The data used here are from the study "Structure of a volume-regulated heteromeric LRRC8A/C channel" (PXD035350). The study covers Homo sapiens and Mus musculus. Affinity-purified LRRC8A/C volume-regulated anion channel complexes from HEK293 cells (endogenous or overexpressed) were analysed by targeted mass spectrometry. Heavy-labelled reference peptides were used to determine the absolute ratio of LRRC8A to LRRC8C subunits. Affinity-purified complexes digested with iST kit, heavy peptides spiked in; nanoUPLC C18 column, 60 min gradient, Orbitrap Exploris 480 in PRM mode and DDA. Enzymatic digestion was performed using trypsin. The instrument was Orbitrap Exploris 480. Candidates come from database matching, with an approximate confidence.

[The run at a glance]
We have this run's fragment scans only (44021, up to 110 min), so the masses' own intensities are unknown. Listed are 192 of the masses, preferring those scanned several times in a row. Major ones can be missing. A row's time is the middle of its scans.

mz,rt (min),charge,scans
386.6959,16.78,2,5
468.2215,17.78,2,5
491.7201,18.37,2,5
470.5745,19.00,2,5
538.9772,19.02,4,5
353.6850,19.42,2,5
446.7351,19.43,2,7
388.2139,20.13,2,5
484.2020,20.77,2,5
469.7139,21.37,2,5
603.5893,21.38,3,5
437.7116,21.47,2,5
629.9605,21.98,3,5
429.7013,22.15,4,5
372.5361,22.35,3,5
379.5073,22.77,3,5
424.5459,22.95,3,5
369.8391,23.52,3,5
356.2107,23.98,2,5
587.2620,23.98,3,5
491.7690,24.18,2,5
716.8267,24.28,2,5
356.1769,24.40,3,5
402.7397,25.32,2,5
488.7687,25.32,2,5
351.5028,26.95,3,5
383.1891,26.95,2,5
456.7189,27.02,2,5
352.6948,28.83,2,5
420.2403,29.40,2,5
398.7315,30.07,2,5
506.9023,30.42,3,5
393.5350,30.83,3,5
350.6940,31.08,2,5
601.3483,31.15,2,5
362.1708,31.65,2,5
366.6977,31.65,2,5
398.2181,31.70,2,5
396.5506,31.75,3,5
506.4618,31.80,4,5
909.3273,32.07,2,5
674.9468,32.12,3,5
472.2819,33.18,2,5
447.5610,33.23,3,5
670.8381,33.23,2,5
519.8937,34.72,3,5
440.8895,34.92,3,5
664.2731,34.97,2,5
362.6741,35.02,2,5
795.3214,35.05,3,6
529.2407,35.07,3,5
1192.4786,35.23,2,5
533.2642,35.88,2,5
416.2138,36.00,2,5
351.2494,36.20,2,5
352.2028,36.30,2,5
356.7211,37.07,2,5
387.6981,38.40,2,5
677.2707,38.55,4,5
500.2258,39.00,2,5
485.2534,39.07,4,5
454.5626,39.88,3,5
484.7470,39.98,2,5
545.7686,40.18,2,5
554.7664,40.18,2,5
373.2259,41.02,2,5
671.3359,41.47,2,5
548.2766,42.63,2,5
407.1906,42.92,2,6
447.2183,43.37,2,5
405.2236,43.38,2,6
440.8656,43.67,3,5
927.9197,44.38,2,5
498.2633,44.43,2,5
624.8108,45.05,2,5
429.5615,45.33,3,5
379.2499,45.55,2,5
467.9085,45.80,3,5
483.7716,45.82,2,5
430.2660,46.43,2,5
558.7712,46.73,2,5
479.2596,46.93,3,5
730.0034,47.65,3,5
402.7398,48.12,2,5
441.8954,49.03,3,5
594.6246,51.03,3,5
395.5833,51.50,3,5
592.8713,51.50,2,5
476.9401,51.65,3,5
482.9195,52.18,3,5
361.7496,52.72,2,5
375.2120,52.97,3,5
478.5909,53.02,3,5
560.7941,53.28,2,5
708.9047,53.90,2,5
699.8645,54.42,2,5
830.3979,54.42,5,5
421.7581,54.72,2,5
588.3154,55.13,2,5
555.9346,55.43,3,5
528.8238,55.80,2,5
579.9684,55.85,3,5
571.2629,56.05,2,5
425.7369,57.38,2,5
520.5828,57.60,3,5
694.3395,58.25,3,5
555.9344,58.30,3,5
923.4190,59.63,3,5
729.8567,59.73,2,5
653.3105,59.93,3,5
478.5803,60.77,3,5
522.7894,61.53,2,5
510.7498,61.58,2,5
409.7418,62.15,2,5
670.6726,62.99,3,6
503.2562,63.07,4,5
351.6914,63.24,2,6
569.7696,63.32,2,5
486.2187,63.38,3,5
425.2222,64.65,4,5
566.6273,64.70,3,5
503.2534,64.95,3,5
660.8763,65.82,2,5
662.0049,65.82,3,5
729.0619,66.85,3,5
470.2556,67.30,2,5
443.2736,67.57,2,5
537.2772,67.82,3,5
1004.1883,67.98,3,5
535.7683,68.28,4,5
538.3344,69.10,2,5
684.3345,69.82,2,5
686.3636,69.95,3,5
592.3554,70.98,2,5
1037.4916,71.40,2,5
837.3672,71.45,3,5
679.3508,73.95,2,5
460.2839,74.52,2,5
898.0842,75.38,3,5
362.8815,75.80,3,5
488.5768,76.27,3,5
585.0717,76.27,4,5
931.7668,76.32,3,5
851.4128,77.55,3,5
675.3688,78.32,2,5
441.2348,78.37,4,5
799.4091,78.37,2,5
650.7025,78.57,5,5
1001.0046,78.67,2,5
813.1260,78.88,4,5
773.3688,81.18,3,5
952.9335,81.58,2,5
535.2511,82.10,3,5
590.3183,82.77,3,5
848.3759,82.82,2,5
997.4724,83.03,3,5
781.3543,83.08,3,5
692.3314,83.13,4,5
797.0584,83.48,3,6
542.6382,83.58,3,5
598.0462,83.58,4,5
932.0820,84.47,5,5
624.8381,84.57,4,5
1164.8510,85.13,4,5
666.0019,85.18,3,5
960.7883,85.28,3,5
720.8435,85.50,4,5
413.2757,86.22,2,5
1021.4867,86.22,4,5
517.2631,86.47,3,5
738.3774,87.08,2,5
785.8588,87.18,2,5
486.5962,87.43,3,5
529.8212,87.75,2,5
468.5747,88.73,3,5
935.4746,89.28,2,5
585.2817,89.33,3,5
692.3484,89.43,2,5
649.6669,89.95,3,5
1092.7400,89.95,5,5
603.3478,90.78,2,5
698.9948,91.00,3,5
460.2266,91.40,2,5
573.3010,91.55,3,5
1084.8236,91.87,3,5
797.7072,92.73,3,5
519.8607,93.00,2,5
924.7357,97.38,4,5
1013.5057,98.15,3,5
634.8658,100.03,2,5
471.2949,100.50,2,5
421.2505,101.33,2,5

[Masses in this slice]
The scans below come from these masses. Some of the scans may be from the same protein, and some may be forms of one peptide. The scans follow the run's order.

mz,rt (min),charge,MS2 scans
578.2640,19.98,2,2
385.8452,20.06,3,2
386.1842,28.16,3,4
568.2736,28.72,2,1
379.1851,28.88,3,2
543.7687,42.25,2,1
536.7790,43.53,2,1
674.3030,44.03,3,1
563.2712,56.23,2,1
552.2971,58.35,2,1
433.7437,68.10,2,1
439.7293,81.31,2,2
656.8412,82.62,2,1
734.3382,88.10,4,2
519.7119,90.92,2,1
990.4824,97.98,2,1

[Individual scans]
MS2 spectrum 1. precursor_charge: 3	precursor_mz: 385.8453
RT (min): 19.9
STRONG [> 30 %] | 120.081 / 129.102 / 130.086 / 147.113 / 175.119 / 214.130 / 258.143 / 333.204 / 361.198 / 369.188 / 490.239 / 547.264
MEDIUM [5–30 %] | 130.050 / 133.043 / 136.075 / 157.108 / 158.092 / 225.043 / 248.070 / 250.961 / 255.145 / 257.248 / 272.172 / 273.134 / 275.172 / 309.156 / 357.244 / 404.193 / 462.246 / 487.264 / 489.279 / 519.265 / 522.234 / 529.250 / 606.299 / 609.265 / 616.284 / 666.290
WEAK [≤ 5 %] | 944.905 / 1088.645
Labelled peaks: y1 +K (147.113), y2 +Q (275.172), y4 +C[Carbamidomethyl]S (522.234), y5 +S (609.265), y6 +G (666.290), b2 +RG (214.130), b3 +F (361.198), b4 +E (490.239), b5 +G (547.264), y1-H2O (129.102), y1-NH3 (130.086), y2-NH3 (258.143), b5-H2O (529.250), b6-H2O (616.284), a3 (333.204), a4 (462.246), a5 (519.265), internal-SC[Carbamidomethyl] (248.070), F immonium (120.081), C(cam) immonium (133.043)
Putative IDs:
- RGFEGSC[Carbamidomethyl]SQK (99%)
Protein: 17S U2 SnRNP complex component HTATSF1 (HTATSF1, O43719)

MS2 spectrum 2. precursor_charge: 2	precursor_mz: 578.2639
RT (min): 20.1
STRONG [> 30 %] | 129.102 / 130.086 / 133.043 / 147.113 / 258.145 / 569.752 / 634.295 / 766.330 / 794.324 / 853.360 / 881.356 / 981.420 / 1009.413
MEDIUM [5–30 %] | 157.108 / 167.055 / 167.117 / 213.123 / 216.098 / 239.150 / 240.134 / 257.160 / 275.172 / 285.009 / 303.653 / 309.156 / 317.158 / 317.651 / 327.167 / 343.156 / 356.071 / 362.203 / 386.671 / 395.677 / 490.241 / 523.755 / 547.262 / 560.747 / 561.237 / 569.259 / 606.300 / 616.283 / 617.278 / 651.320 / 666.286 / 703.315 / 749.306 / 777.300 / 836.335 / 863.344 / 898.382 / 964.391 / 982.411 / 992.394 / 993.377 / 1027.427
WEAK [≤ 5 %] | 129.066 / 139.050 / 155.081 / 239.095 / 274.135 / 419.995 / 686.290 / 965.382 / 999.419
Same neutral mass as scan 1, in a different charge state and at about the same time. Shared peaks include scan 1's b4, b5, y1, y2 and y6.
Labelled peaks: y1 +K (147.113), y2 +Q (275.172), y3 +S (362.203), y6 +GSC[Carbamidomethyl] (666.286), y9 +GFE (999.419), b4 (490.241), b5 +G (547.262), b5++ (274.135), b6 +S (634.295), b6++ (317.651), b7 +C[Carbamidomethyl] (794.324), b8 +S (881.356), b9 +Q (1009.413), y1-H2O (129.102), y1-NH3 (130.086), y2-H2O (257.160), y2-NH3 (258.145), b6-H2O (616.283), b7-NH3 (777.300), b8-H2O (863.344), b9-NH3 (992.394), a6 (606.300), a7 (766.330), a8 (853.360), a9 (981.420), p-H2O++ (569.259), p-NH3++ (569.752), internal-SQ (216.098), C(cam) immonium (133.043)
Putative IDs:
- RGFEGSC[Carbamidomethyl]SQK (99%)
Protein: 17S U2 SnRNP complex component HTATSF1 (HTATSF1, O43719)

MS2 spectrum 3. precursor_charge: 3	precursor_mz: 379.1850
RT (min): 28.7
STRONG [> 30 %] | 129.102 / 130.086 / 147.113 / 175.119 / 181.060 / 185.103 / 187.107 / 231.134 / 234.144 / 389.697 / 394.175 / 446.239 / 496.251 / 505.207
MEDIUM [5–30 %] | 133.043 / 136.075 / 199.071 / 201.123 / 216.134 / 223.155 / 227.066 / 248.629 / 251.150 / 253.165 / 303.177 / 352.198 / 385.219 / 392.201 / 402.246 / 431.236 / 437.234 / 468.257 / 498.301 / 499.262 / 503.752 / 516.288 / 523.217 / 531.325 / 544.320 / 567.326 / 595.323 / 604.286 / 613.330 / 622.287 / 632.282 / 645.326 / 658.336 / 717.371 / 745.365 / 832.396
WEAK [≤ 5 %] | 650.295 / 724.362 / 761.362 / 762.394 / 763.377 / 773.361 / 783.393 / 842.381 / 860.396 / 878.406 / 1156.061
Labelled peaks: y1 +K (147.113), y2 +S (234.144), y3 +C[Carbamidomethyl] (394.175), y4 +E (523.217), y5 +V (622.287), y6++ +R (389.697), y7++ +L (446.239), y8++ +D (503.752), b5 (613.330), y1-H2O (129.102), y1-NH3 (130.086), y2-H2O (216.134), y4-H2O (505.207), y6-NH3 (761.362), y7-H2O++ (437.234), b2-H2O (227.066), b4-H2O (496.251), b4-H2O++ (248.629), b5-H2O (595.323), b6-H2O (724.362), internal-DLR (385.219), internal-LRVE (498.301), C(cam) immonium (133.043)
Putative IDs:
- EDLRVEC[Carbamidomethyl]SK (99%)
Protein: 17S U2 SnRNP complex component HTATSF1 (HTATSF1, O43719)
Further peaks fit a co-eluting peptide: HLTHENVQR [z=3] - y1 (175.119), b2 (251.150), y2 (303.177), b3 (352.198), y3 (402.246), y4 (516.288), y5 (645.326)

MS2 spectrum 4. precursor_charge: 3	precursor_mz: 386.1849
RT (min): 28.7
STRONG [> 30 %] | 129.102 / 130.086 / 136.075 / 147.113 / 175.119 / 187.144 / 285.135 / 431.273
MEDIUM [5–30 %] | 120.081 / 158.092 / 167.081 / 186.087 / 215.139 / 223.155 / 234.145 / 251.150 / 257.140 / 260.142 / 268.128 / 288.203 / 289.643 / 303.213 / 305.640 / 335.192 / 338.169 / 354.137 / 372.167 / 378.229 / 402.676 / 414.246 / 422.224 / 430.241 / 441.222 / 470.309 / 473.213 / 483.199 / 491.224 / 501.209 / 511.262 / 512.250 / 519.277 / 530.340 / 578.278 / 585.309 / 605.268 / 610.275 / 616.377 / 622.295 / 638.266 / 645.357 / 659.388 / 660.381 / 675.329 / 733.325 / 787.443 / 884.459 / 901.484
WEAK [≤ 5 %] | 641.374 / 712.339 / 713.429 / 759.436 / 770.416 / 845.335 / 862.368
Labelled peaks: y1 +K (147.113), y2 +S (234.145), y3 +T (335.192), y4 +S (422.224), y5 +P (519.277), y5++ (260.142), b2 +HF (285.135), b3 +S (372.167), b4 +E (501.209), b5 +H (638.266), y1-H2O (129.102), y1-NH3 (130.086), b4-H2O (483.199), b7-H2O++ (402.676), a2 (257.140), a4 (473.213), a5 (610.275), internal-SEH (354.137), F immonium (120.081)
Putative IDs:
- HFSEHPSTSK (99%)
Protein: 17S U2 SnRNP complex component HTATSF1 (HTATSF1, O43719)

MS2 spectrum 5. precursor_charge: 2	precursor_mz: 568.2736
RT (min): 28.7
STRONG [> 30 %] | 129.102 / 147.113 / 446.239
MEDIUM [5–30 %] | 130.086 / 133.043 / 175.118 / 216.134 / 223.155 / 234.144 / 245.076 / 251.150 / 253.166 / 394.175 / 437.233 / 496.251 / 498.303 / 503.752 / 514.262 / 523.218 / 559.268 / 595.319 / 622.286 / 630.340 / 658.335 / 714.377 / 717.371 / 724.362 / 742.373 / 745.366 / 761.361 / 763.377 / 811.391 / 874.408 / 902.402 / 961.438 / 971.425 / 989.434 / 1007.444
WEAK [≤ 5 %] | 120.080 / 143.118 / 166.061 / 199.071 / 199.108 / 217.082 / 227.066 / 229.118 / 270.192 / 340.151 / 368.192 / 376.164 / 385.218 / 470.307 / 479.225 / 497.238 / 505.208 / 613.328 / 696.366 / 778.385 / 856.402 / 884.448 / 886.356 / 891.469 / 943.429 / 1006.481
Same neutral mass as scan 3, in a different charge state and at about the same time. The peaks in common include scan 3's b5, y1, y2, y3, y4, y5, y7++ and y8++.
Labelled peaks: y1 +K (147.113), y2 +S (234.144), y3 +C[Carbamidomethyl] (394.175), y4 +E (523.218), y5 +V (622.286), y6 +R (778.385), y7 +L (891.469), y7++ (446.239), y8++ +D (503.752), b2 +ED (245.076), b4 +LR (514.262), b5 +V (613.328), b6 +E (742.373), b7 +C[Carbamidomethyl] (902.402), b8 +S (989.434), y1-H2O (129.102), y1-NH3 (130.086), y2-H2O (216.134), y3-H2O (376.164), y4-H2O (505.208), y6-NH3 (761.361), y7-H2O++ (437.233), b2-H2O (227.066), b3-H2O (340.151), b4-H2O (496.251), b4-NH3 (497.238), b5-H2O (595.319), b6-H2O (724.362), b8-H2O (971.425), a2 (217.082), a6 (714.377), a7 (874.408), a8 (961.438), p-H2O++ (559.268), internal-DL (229.118), internal-LR (270.192), internal-DLR (385.218), internal-LRVE (498.303), C(cam) immonium (133.043)
Putative IDs:
- EDLRVEC[Carbamidomethyl]SK (99%)
Protein: 17S U2 SnRNP complex component HTATSF1 (HTATSF1, O43719)

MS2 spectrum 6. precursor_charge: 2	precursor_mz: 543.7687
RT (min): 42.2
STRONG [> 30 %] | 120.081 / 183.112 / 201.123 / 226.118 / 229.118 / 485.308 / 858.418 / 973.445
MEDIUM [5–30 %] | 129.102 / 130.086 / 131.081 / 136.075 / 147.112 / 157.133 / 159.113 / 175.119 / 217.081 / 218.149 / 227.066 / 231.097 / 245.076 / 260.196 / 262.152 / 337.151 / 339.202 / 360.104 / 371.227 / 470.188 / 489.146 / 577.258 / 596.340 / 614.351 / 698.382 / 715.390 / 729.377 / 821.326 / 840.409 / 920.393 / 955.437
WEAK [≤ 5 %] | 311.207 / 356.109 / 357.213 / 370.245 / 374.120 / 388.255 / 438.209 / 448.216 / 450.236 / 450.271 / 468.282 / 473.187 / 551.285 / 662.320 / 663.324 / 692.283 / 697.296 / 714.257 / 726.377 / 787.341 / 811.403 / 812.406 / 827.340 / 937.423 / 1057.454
Labelled peaks: y1 +K (147.112), y2 +L (260.196), y3 +Q (388.255), y4 +P (485.308), y5 +E (614.351), y6 +D (729.377), y7 +E (858.418), y8 +D (973.445), b2 +LD (229.118), b4 +ED (473.187), b7 +EPQ (827.340), y1-H2O (129.102), y1-NH3 (130.086), y3-H2O (370.245), y3-NH3 (371.227), y4-NH3 (468.282), y5-H2O (596.340), y7-H2O (840.409), y8-H2O (955.437), a2 (201.123), internal-DE-CO (217.081), internal-PQ (226.118), internal-DE-H2O (227.066), internal-DE (245.076), internal-PQL (339.202), internal-EDE-H2O (356.109), internal-DED (360.104), internal-EDE (374.120), internal-DEPQ (470.188), internal-DEDE (489.146)
Putative IDs:
- LDEDEPQLK (99%)
Protein: 26S proteasome non-ATPase regulatory subunit 1 (PSMD1, Q99460)

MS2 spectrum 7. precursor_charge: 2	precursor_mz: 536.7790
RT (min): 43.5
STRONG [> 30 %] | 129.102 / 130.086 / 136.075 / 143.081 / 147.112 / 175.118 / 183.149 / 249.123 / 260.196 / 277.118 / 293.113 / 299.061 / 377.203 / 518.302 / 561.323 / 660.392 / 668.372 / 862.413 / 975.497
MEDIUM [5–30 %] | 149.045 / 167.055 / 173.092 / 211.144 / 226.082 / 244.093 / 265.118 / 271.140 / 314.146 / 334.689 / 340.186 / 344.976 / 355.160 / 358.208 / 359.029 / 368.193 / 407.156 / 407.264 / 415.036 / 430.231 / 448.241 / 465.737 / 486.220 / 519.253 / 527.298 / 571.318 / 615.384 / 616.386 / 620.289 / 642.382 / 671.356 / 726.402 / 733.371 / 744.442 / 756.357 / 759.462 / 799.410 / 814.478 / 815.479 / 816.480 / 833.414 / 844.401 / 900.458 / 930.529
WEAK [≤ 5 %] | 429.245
Labelled peaks: y1 +K (147.112), y3 +TE (377.203), y5 +NE (620.289), y6 +I (733.371), y7 +E (862.413), y8 +L (975.497), b2 +PL (211.144), b3 +E (340.186), y1-H2O (129.102), y1-NH3 (130.086), y7-H2O (844.401), a2 (183.149), internal-EINE (486.220)
Putative IDs:
- PLEINETEK (99%)
Protein: Clusterin-associated protein 1 (CLUAP1, Q96AJ1)

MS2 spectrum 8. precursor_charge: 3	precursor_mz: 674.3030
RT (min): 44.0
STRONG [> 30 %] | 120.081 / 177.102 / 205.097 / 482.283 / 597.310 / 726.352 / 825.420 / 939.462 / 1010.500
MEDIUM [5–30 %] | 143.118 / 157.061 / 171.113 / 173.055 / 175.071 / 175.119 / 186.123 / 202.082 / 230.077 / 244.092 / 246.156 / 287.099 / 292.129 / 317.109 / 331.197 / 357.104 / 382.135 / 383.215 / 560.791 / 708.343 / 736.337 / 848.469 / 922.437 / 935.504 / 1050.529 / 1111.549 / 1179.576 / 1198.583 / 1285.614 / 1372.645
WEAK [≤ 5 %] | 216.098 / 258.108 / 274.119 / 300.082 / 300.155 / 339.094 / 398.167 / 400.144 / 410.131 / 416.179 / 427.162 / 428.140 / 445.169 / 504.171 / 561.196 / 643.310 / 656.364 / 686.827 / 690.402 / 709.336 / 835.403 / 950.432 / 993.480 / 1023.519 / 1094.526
Labelled peaks: y1 +R (175.119), y2 +A (246.156), y3 +H (383.215), y4 +V (482.283), y5 +D (597.310), y6 +E (726.352), y7 +V (825.420), y8 +N (939.462), y9 +A (1010.500), y10 +T (1111.549), y11 +S (1198.583), y12 +S (1285.614), y12++ (643.310), y13 +S (1372.645), y13++ (686.827), b2 +GF (205.097), b3 +S (292.129), y6-H2O (708.343), y8-NH3 (922.437), y9-NH3 (993.480), y10-NH3 (1094.526), b3-H2O (274.119), b5-NH3 (504.171), b6-NH3 (561.196), a2 (177.102), internal-SS-H2O (157.061), internal-DG (173.055), internal-SS (175.071), internal-SN (202.082), internal-GAS (216.098), internal-ND (230.077), internal-DGA (244.092), internal-NDG (287.099), internal-SND (317.109), F immonium (120.081)
Putative IDs:
- GFSNDGASSSTANVEDVHAR (99%)
Protein: 17S U2 SnRNP complex component HTATSF1 (HTATSF1, O43719)

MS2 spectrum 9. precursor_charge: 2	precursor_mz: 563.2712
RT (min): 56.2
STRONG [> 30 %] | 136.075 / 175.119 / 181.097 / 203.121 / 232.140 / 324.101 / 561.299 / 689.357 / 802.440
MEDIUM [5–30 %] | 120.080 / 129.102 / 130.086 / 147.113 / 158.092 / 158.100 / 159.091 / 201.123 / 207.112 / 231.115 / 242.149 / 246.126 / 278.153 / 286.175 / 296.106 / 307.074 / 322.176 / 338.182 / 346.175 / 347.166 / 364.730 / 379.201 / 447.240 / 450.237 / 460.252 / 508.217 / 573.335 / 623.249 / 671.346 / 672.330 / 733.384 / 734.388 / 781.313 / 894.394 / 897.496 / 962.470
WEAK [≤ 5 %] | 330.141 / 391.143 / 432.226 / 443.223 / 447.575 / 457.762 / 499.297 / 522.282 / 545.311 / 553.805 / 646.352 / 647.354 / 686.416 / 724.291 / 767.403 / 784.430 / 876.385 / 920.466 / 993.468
Labelled peaks: y1 +R (175.119), y2 +G (232.140), y3 +D (347.166), y4 +L (460.252), y5 +T (561.299), y6 +Q (689.357), y7 +I (802.440), y8 +C[Carbamidomethyl] (962.470), b2 +YC[Carbamidomethyl] (324.101), b7 (894.394), y1-NH3 (158.092), y3-NH3 (330.141), y4-NH3 (443.223), y6-H2O (671.346), y6-NH3 (672.330), y7-H2O (784.430), b7-H2O (876.385), a2 (296.106), internal-IQ (242.149), Y immonium (136.075)
Putative IDs:
- YC[Carbamidomethyl]IQTLDGR (99%)
Protein: 17S U2 SnRNP complex component HTATSF1 (HTATSF1, O43719)

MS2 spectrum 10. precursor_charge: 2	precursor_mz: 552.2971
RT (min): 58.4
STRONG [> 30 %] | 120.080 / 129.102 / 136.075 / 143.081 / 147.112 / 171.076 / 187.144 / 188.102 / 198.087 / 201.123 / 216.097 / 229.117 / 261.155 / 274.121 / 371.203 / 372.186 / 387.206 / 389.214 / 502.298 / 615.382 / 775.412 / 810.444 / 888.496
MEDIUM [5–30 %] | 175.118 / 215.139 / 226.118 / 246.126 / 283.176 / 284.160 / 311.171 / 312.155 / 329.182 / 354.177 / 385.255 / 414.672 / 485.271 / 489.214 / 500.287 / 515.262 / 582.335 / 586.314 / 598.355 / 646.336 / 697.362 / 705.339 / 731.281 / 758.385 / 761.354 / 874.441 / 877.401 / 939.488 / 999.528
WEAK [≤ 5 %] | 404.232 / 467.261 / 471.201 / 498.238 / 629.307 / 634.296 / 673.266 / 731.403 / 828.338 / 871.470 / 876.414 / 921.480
Labelled peaks: y1 +K (147.112), y2 +N (261.155), y3 +Q (389.214), y4 +I (502.298), y5 +L (615.382), y6 +C[Carbamidomethyl] (775.412), y7 +L (888.496), b2 +NT (216.097), b3 +L (329.182), b4 +C[Carbamidomethyl] (489.214), y1-H2O (129.102), y3-H2O (371.203), y3-NH3 (372.186), y4-NH3 (485.271), y5-NH3 (598.355), y6-NH3 (758.385), y7-NH3 (871.470), b2-H2O (198.087), b3-H2O (311.171), b3-NH3 (312.155), b4-H2O (471.201), a2 (188.102), internal-TL-CO (187.144), internal-TL (215.139), internal-LC[Carbamidomethyl]-CO (246.126), internal-LC[Carbamidomethyl] (274.121), internal-LC[Carbamidomethyl]L (387.206), internal-LC[Carbamidomethyl]LI (500.287), internal-C[Carbamidomethyl]LIQ (515.262)
Putative IDs:
- NTLC[Carbamidomethyl]LIQNK (99%)
Protein: Clusterin-associated protein 1 (CLUAP1, Q96AJ1)

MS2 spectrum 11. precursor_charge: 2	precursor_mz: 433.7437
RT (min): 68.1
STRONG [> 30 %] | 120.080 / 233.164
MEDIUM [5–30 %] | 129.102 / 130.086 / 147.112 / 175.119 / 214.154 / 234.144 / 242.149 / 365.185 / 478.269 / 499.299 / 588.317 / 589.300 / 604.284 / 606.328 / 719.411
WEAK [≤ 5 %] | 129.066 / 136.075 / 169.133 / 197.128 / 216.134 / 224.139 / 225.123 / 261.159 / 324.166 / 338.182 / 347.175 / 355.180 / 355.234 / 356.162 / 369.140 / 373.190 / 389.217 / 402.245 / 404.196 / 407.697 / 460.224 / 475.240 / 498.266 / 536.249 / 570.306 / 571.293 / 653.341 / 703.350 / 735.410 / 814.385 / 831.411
Labelled peaks: y1 +K (147.112), y2 +S (234.144), y3 +M (365.185), y4 +L (478.269), y5 +Q (606.328), y6 +I (719.411), b2 +FI (261.159), b3 +Q (389.217), y1-H2O (129.102), y1-NH3 (130.086), y2-H2O (216.134), y3-H2O (347.175), y5-H2O (588.317), y5-NH3 (589.300), b6-NH3 (703.350), a2 (233.164), internal-IQ-CO (214.154), internal-IQ (242.149), internal-IQL (355.234), internal-QLM (373.190), internal-QLMS (460.224), F immonium (120.080)
Putative IDs:
- FIQLMSK (99%)
Protein: 17S U2 SnRNP complex component HTATSF1 (HTATSF1, O43719) (or a close relative)

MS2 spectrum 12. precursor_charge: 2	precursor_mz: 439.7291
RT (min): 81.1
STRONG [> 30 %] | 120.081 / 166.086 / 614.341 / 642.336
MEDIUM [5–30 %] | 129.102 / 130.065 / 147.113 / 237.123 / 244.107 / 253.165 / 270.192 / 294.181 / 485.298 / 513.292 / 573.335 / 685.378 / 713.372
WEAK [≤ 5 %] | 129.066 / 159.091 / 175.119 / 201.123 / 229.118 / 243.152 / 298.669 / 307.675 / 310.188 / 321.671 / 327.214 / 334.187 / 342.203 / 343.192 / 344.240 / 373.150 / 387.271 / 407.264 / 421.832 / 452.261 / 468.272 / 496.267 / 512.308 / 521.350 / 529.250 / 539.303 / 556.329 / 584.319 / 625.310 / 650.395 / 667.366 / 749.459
Labelled peaks: y1 +F (166.086), y2 +A (237.123), b2 +LR (270.192), b3 +G (327.214), b4 +W (513.292), b5 +E (642.336), b5++ (321.671), b6 +A (713.372), b2-NH3 (253.165), b3-NH3 (310.188), b4-NH3 (496.267), b5-NH3 (625.310), a4 (485.298), a5 (614.341), a6 (685.378), internal-GW (244.107), internal-GWE (373.150), internal-RGWE (529.250), F immonium (120.081), W immonium (159.091)
Putative IDs:
- LRGWEAF (95%)
Protein: 17S U2 SnRNP complex component HTATSF1 (HTATSF1, O43719)

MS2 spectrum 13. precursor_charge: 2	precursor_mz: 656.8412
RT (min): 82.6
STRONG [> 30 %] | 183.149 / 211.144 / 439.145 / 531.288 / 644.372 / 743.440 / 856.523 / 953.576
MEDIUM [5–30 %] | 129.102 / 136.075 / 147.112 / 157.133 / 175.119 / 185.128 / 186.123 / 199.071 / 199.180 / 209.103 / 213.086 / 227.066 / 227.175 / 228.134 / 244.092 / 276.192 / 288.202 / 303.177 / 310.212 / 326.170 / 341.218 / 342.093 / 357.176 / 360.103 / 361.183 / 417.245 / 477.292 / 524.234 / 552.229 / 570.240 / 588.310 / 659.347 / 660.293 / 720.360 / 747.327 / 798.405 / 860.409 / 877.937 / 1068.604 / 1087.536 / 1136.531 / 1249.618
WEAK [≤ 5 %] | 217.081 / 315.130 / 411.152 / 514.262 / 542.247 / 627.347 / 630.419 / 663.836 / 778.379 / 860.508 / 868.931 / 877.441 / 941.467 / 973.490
Labelled peaks: y1 +R (175.119), y2 +I (288.202), y3 +E (417.245), y4 +N (531.288), y5 +L (644.372), y6 +V (743.440), y7 +L (856.523), y8 +P (953.576), y8++ (477.292), y9 +D (1068.604), b3 +EDD (360.103), b5 +PL (570.240), y4-NH3 (514.262), y5-NH3 (627.347), b2-H2O (227.066), b3-H2O (342.093), b4-H2O (439.145), b5-H2O (552.229), a2 (217.081), a5 (542.247), internal-PL-CO (183.149), internal-PL (211.144), internal-DP (213.086), internal-LN (228.134), internal-NE (244.092), internal-PLV (310.212), internal-DPL (326.170), internal-LNE (357.176)
Putative IDs:
- EDDPLVLNEIR (99%)
Protein: 17S U2 SnRNP complex component HTATSF1 (HTATSF1, O43719)

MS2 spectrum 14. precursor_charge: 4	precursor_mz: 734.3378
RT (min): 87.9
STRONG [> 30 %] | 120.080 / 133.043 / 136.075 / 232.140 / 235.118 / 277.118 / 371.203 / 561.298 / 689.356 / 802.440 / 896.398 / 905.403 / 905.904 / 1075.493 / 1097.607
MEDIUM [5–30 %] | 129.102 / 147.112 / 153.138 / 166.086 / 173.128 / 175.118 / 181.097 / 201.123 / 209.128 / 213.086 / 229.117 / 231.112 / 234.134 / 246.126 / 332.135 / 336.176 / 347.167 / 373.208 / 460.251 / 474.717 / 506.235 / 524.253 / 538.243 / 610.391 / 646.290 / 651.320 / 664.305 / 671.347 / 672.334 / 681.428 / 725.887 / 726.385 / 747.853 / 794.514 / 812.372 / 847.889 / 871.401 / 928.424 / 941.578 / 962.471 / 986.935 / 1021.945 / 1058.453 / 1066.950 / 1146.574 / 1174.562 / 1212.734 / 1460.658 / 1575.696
Relative to scan 9, the neutral mass is about 1808.79 Da heavier. The peaks in common include that scan's y1, y2, y3, y4, y5, y6, y7 and y8.
Labelled peaks: y1 +R (175.118), y2 +G (232.140), y3 +D (347.167), y4 +L (460.251), y5 +T (561.298), y6 +Q (689.356), y7 +I (802.440), y8 +C[Carbamidomethyl] (962.471), b2 +HP (235.118), b5 +DGV (506.235), b7 +AS (664.305), b14++ (747.853), b15++ +E (812.372), b16++ +A (847.889), b17++ +D (905.403), b18++ +Y (986.935), b19++ +C[Carbamidomethyl] (1066.950), y6-H2O (671.347), y6-NH3 (672.334), y6-H2O++ (336.176), b3-H2O (332.135), b7-H2O (646.290), b17-H2O++ (896.398), internal-LD-CO (201.123), internal-PD (213.086), internal-LD (229.117), F immonium (120.080), C(cam) immonium (133.043), Y immonium (136.075), b17++ isotope (905.904)
Putative IDs:
- HPDGVASVSFRDPEEADYC[Carbamidomethyl]IQTLDGR (99%)
Protein: 17S U2 SnRNP complex component HTATSF1 (HTATSF1, O43719)
Further peaks fit a co-eluting peptide: KQGTIFLAGPPLVK [z=2] - y1 (147.112), y6 (610.391), y7 (681.428), y8 (794.514), y9 (941.578), y12 (1212.734)

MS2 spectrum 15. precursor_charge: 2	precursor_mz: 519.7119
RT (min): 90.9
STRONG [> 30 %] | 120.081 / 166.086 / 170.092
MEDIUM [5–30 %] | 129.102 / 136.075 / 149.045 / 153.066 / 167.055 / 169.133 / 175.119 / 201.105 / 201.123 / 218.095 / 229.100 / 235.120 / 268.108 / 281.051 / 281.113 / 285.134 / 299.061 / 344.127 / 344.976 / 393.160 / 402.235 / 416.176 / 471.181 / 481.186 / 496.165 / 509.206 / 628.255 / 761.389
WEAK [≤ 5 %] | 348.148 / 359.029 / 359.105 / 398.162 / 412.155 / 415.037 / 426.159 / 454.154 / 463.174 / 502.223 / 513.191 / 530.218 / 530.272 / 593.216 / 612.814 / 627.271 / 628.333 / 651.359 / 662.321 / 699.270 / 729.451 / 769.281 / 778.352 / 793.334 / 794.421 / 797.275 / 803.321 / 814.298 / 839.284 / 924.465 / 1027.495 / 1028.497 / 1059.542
Labelled peaks: y1 +F (166.086), y2 +D (281.113), y3 +M (412.155), y4 +P (509.206), y6 +FH (793.334), b3 +NMF (393.160), b4 +H (530.218), b5 +P (627.271), y5-H2O (628.255), b4-NH3 (513.191), a2 (218.095), a4 (502.223), internal-PMD (344.127), internal-MFH (416.176), internal-HPMD (481.186), F immonium (120.081)
Putative IDs:
- NMFHPMDF (99%)
Protein: 17S U2 SnRNP complex component HTATSF1 (HTATSF1, O43719)

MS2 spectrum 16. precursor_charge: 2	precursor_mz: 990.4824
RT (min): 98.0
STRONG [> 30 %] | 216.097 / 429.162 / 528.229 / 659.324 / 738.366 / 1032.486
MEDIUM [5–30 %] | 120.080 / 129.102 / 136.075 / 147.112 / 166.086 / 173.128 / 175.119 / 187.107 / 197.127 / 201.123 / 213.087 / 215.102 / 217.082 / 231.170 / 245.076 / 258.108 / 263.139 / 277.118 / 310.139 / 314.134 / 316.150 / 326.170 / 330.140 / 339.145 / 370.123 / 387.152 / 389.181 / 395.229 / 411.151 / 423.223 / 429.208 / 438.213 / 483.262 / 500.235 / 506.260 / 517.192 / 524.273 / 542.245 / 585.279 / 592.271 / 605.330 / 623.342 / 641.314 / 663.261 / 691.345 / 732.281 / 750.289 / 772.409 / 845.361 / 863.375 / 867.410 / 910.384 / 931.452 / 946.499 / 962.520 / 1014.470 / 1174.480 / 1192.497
Labelled peaks: y1 +F (166.086), y9 (1032.486), b2 +NT (216.097), b3 +N (330.140), b4 +V (429.208), b5 +Y (592.271), b6 +V (691.345), y2-H2O (277.118), y9-H2O (1014.470), b9-NH3 (931.452), internal-PPD (310.139), internal-TVD (316.150), internal-PDI (326.170), internal-LPPD (423.223), internal-PPDIT (524.273), internal-PPDITV (623.342), internal-PDITVD (641.314), F immonium (120.080), Y immonium (136.075)
Putative IDs:
- NTNVYVSGLPPDITVDEF (90%)
Protein: 17S U2 SnRNP complex component HTATSF1 (HTATSF1, O43719)

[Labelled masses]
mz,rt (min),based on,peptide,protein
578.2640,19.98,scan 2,RGFEGSC[Carbamidomethyl]SQK,HTATSF1
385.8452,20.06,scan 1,RGFEGSC[Carbamidomethyl]SQK,HTATSF1
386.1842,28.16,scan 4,HFSEHPSTSK,HTATSF1
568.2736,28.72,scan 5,EDLRVEC[Carbamidomethyl]SK,HTATSF1
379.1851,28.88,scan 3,EDLRVEC[Carbamidomethyl]SK,HTATSF1
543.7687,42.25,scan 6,LDEDEPQLK,PSMD1
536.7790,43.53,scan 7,PLEINETEK,CLUAP1
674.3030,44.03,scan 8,GFSNDGASSSTANVEDVHAR,HTATSF1
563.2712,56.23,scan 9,YC[Carbamidomethyl]IQTLDGR,HTATSF1
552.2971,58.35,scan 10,NTLC[Carbamidomethyl]LIQNK,CLUAP1
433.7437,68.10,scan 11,FIQLMSK,HTATSF1 (or a close relative)
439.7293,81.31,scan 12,LRGWEAF,HTATSF1
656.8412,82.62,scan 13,EDDPLVLNEIR,HTATSF1
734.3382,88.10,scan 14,HPDGVASVSFRDPEEADYC[Carbamidomethyl]IQTLDGR,HTATSF1
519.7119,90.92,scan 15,NMFHPMDF,HTATSF1
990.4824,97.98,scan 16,NTNVYVSGLPPDITVDEF,HTATSF1

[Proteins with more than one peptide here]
- Scans 1, 2, 3, 4, 5, 8, 9, 11, 12, 13, 14, 15 and 16: 11 peptides of 17S U2 SnRNP complex component HTATSF1 (HTATSF1, O43719). These scans cover residues 76-95, 132-155, 270-297, 310-335, 366-372, 401-410 and 474-483 of its 755 residues. 1 of the peptides could also come from a close relative.
- Scans 7 and 10: 2 peptides of Clusterin-associated protein 1 (CLUAP1, Q96AJ1). These scans cover residues 175-183 and 289-297 of its 413 residues.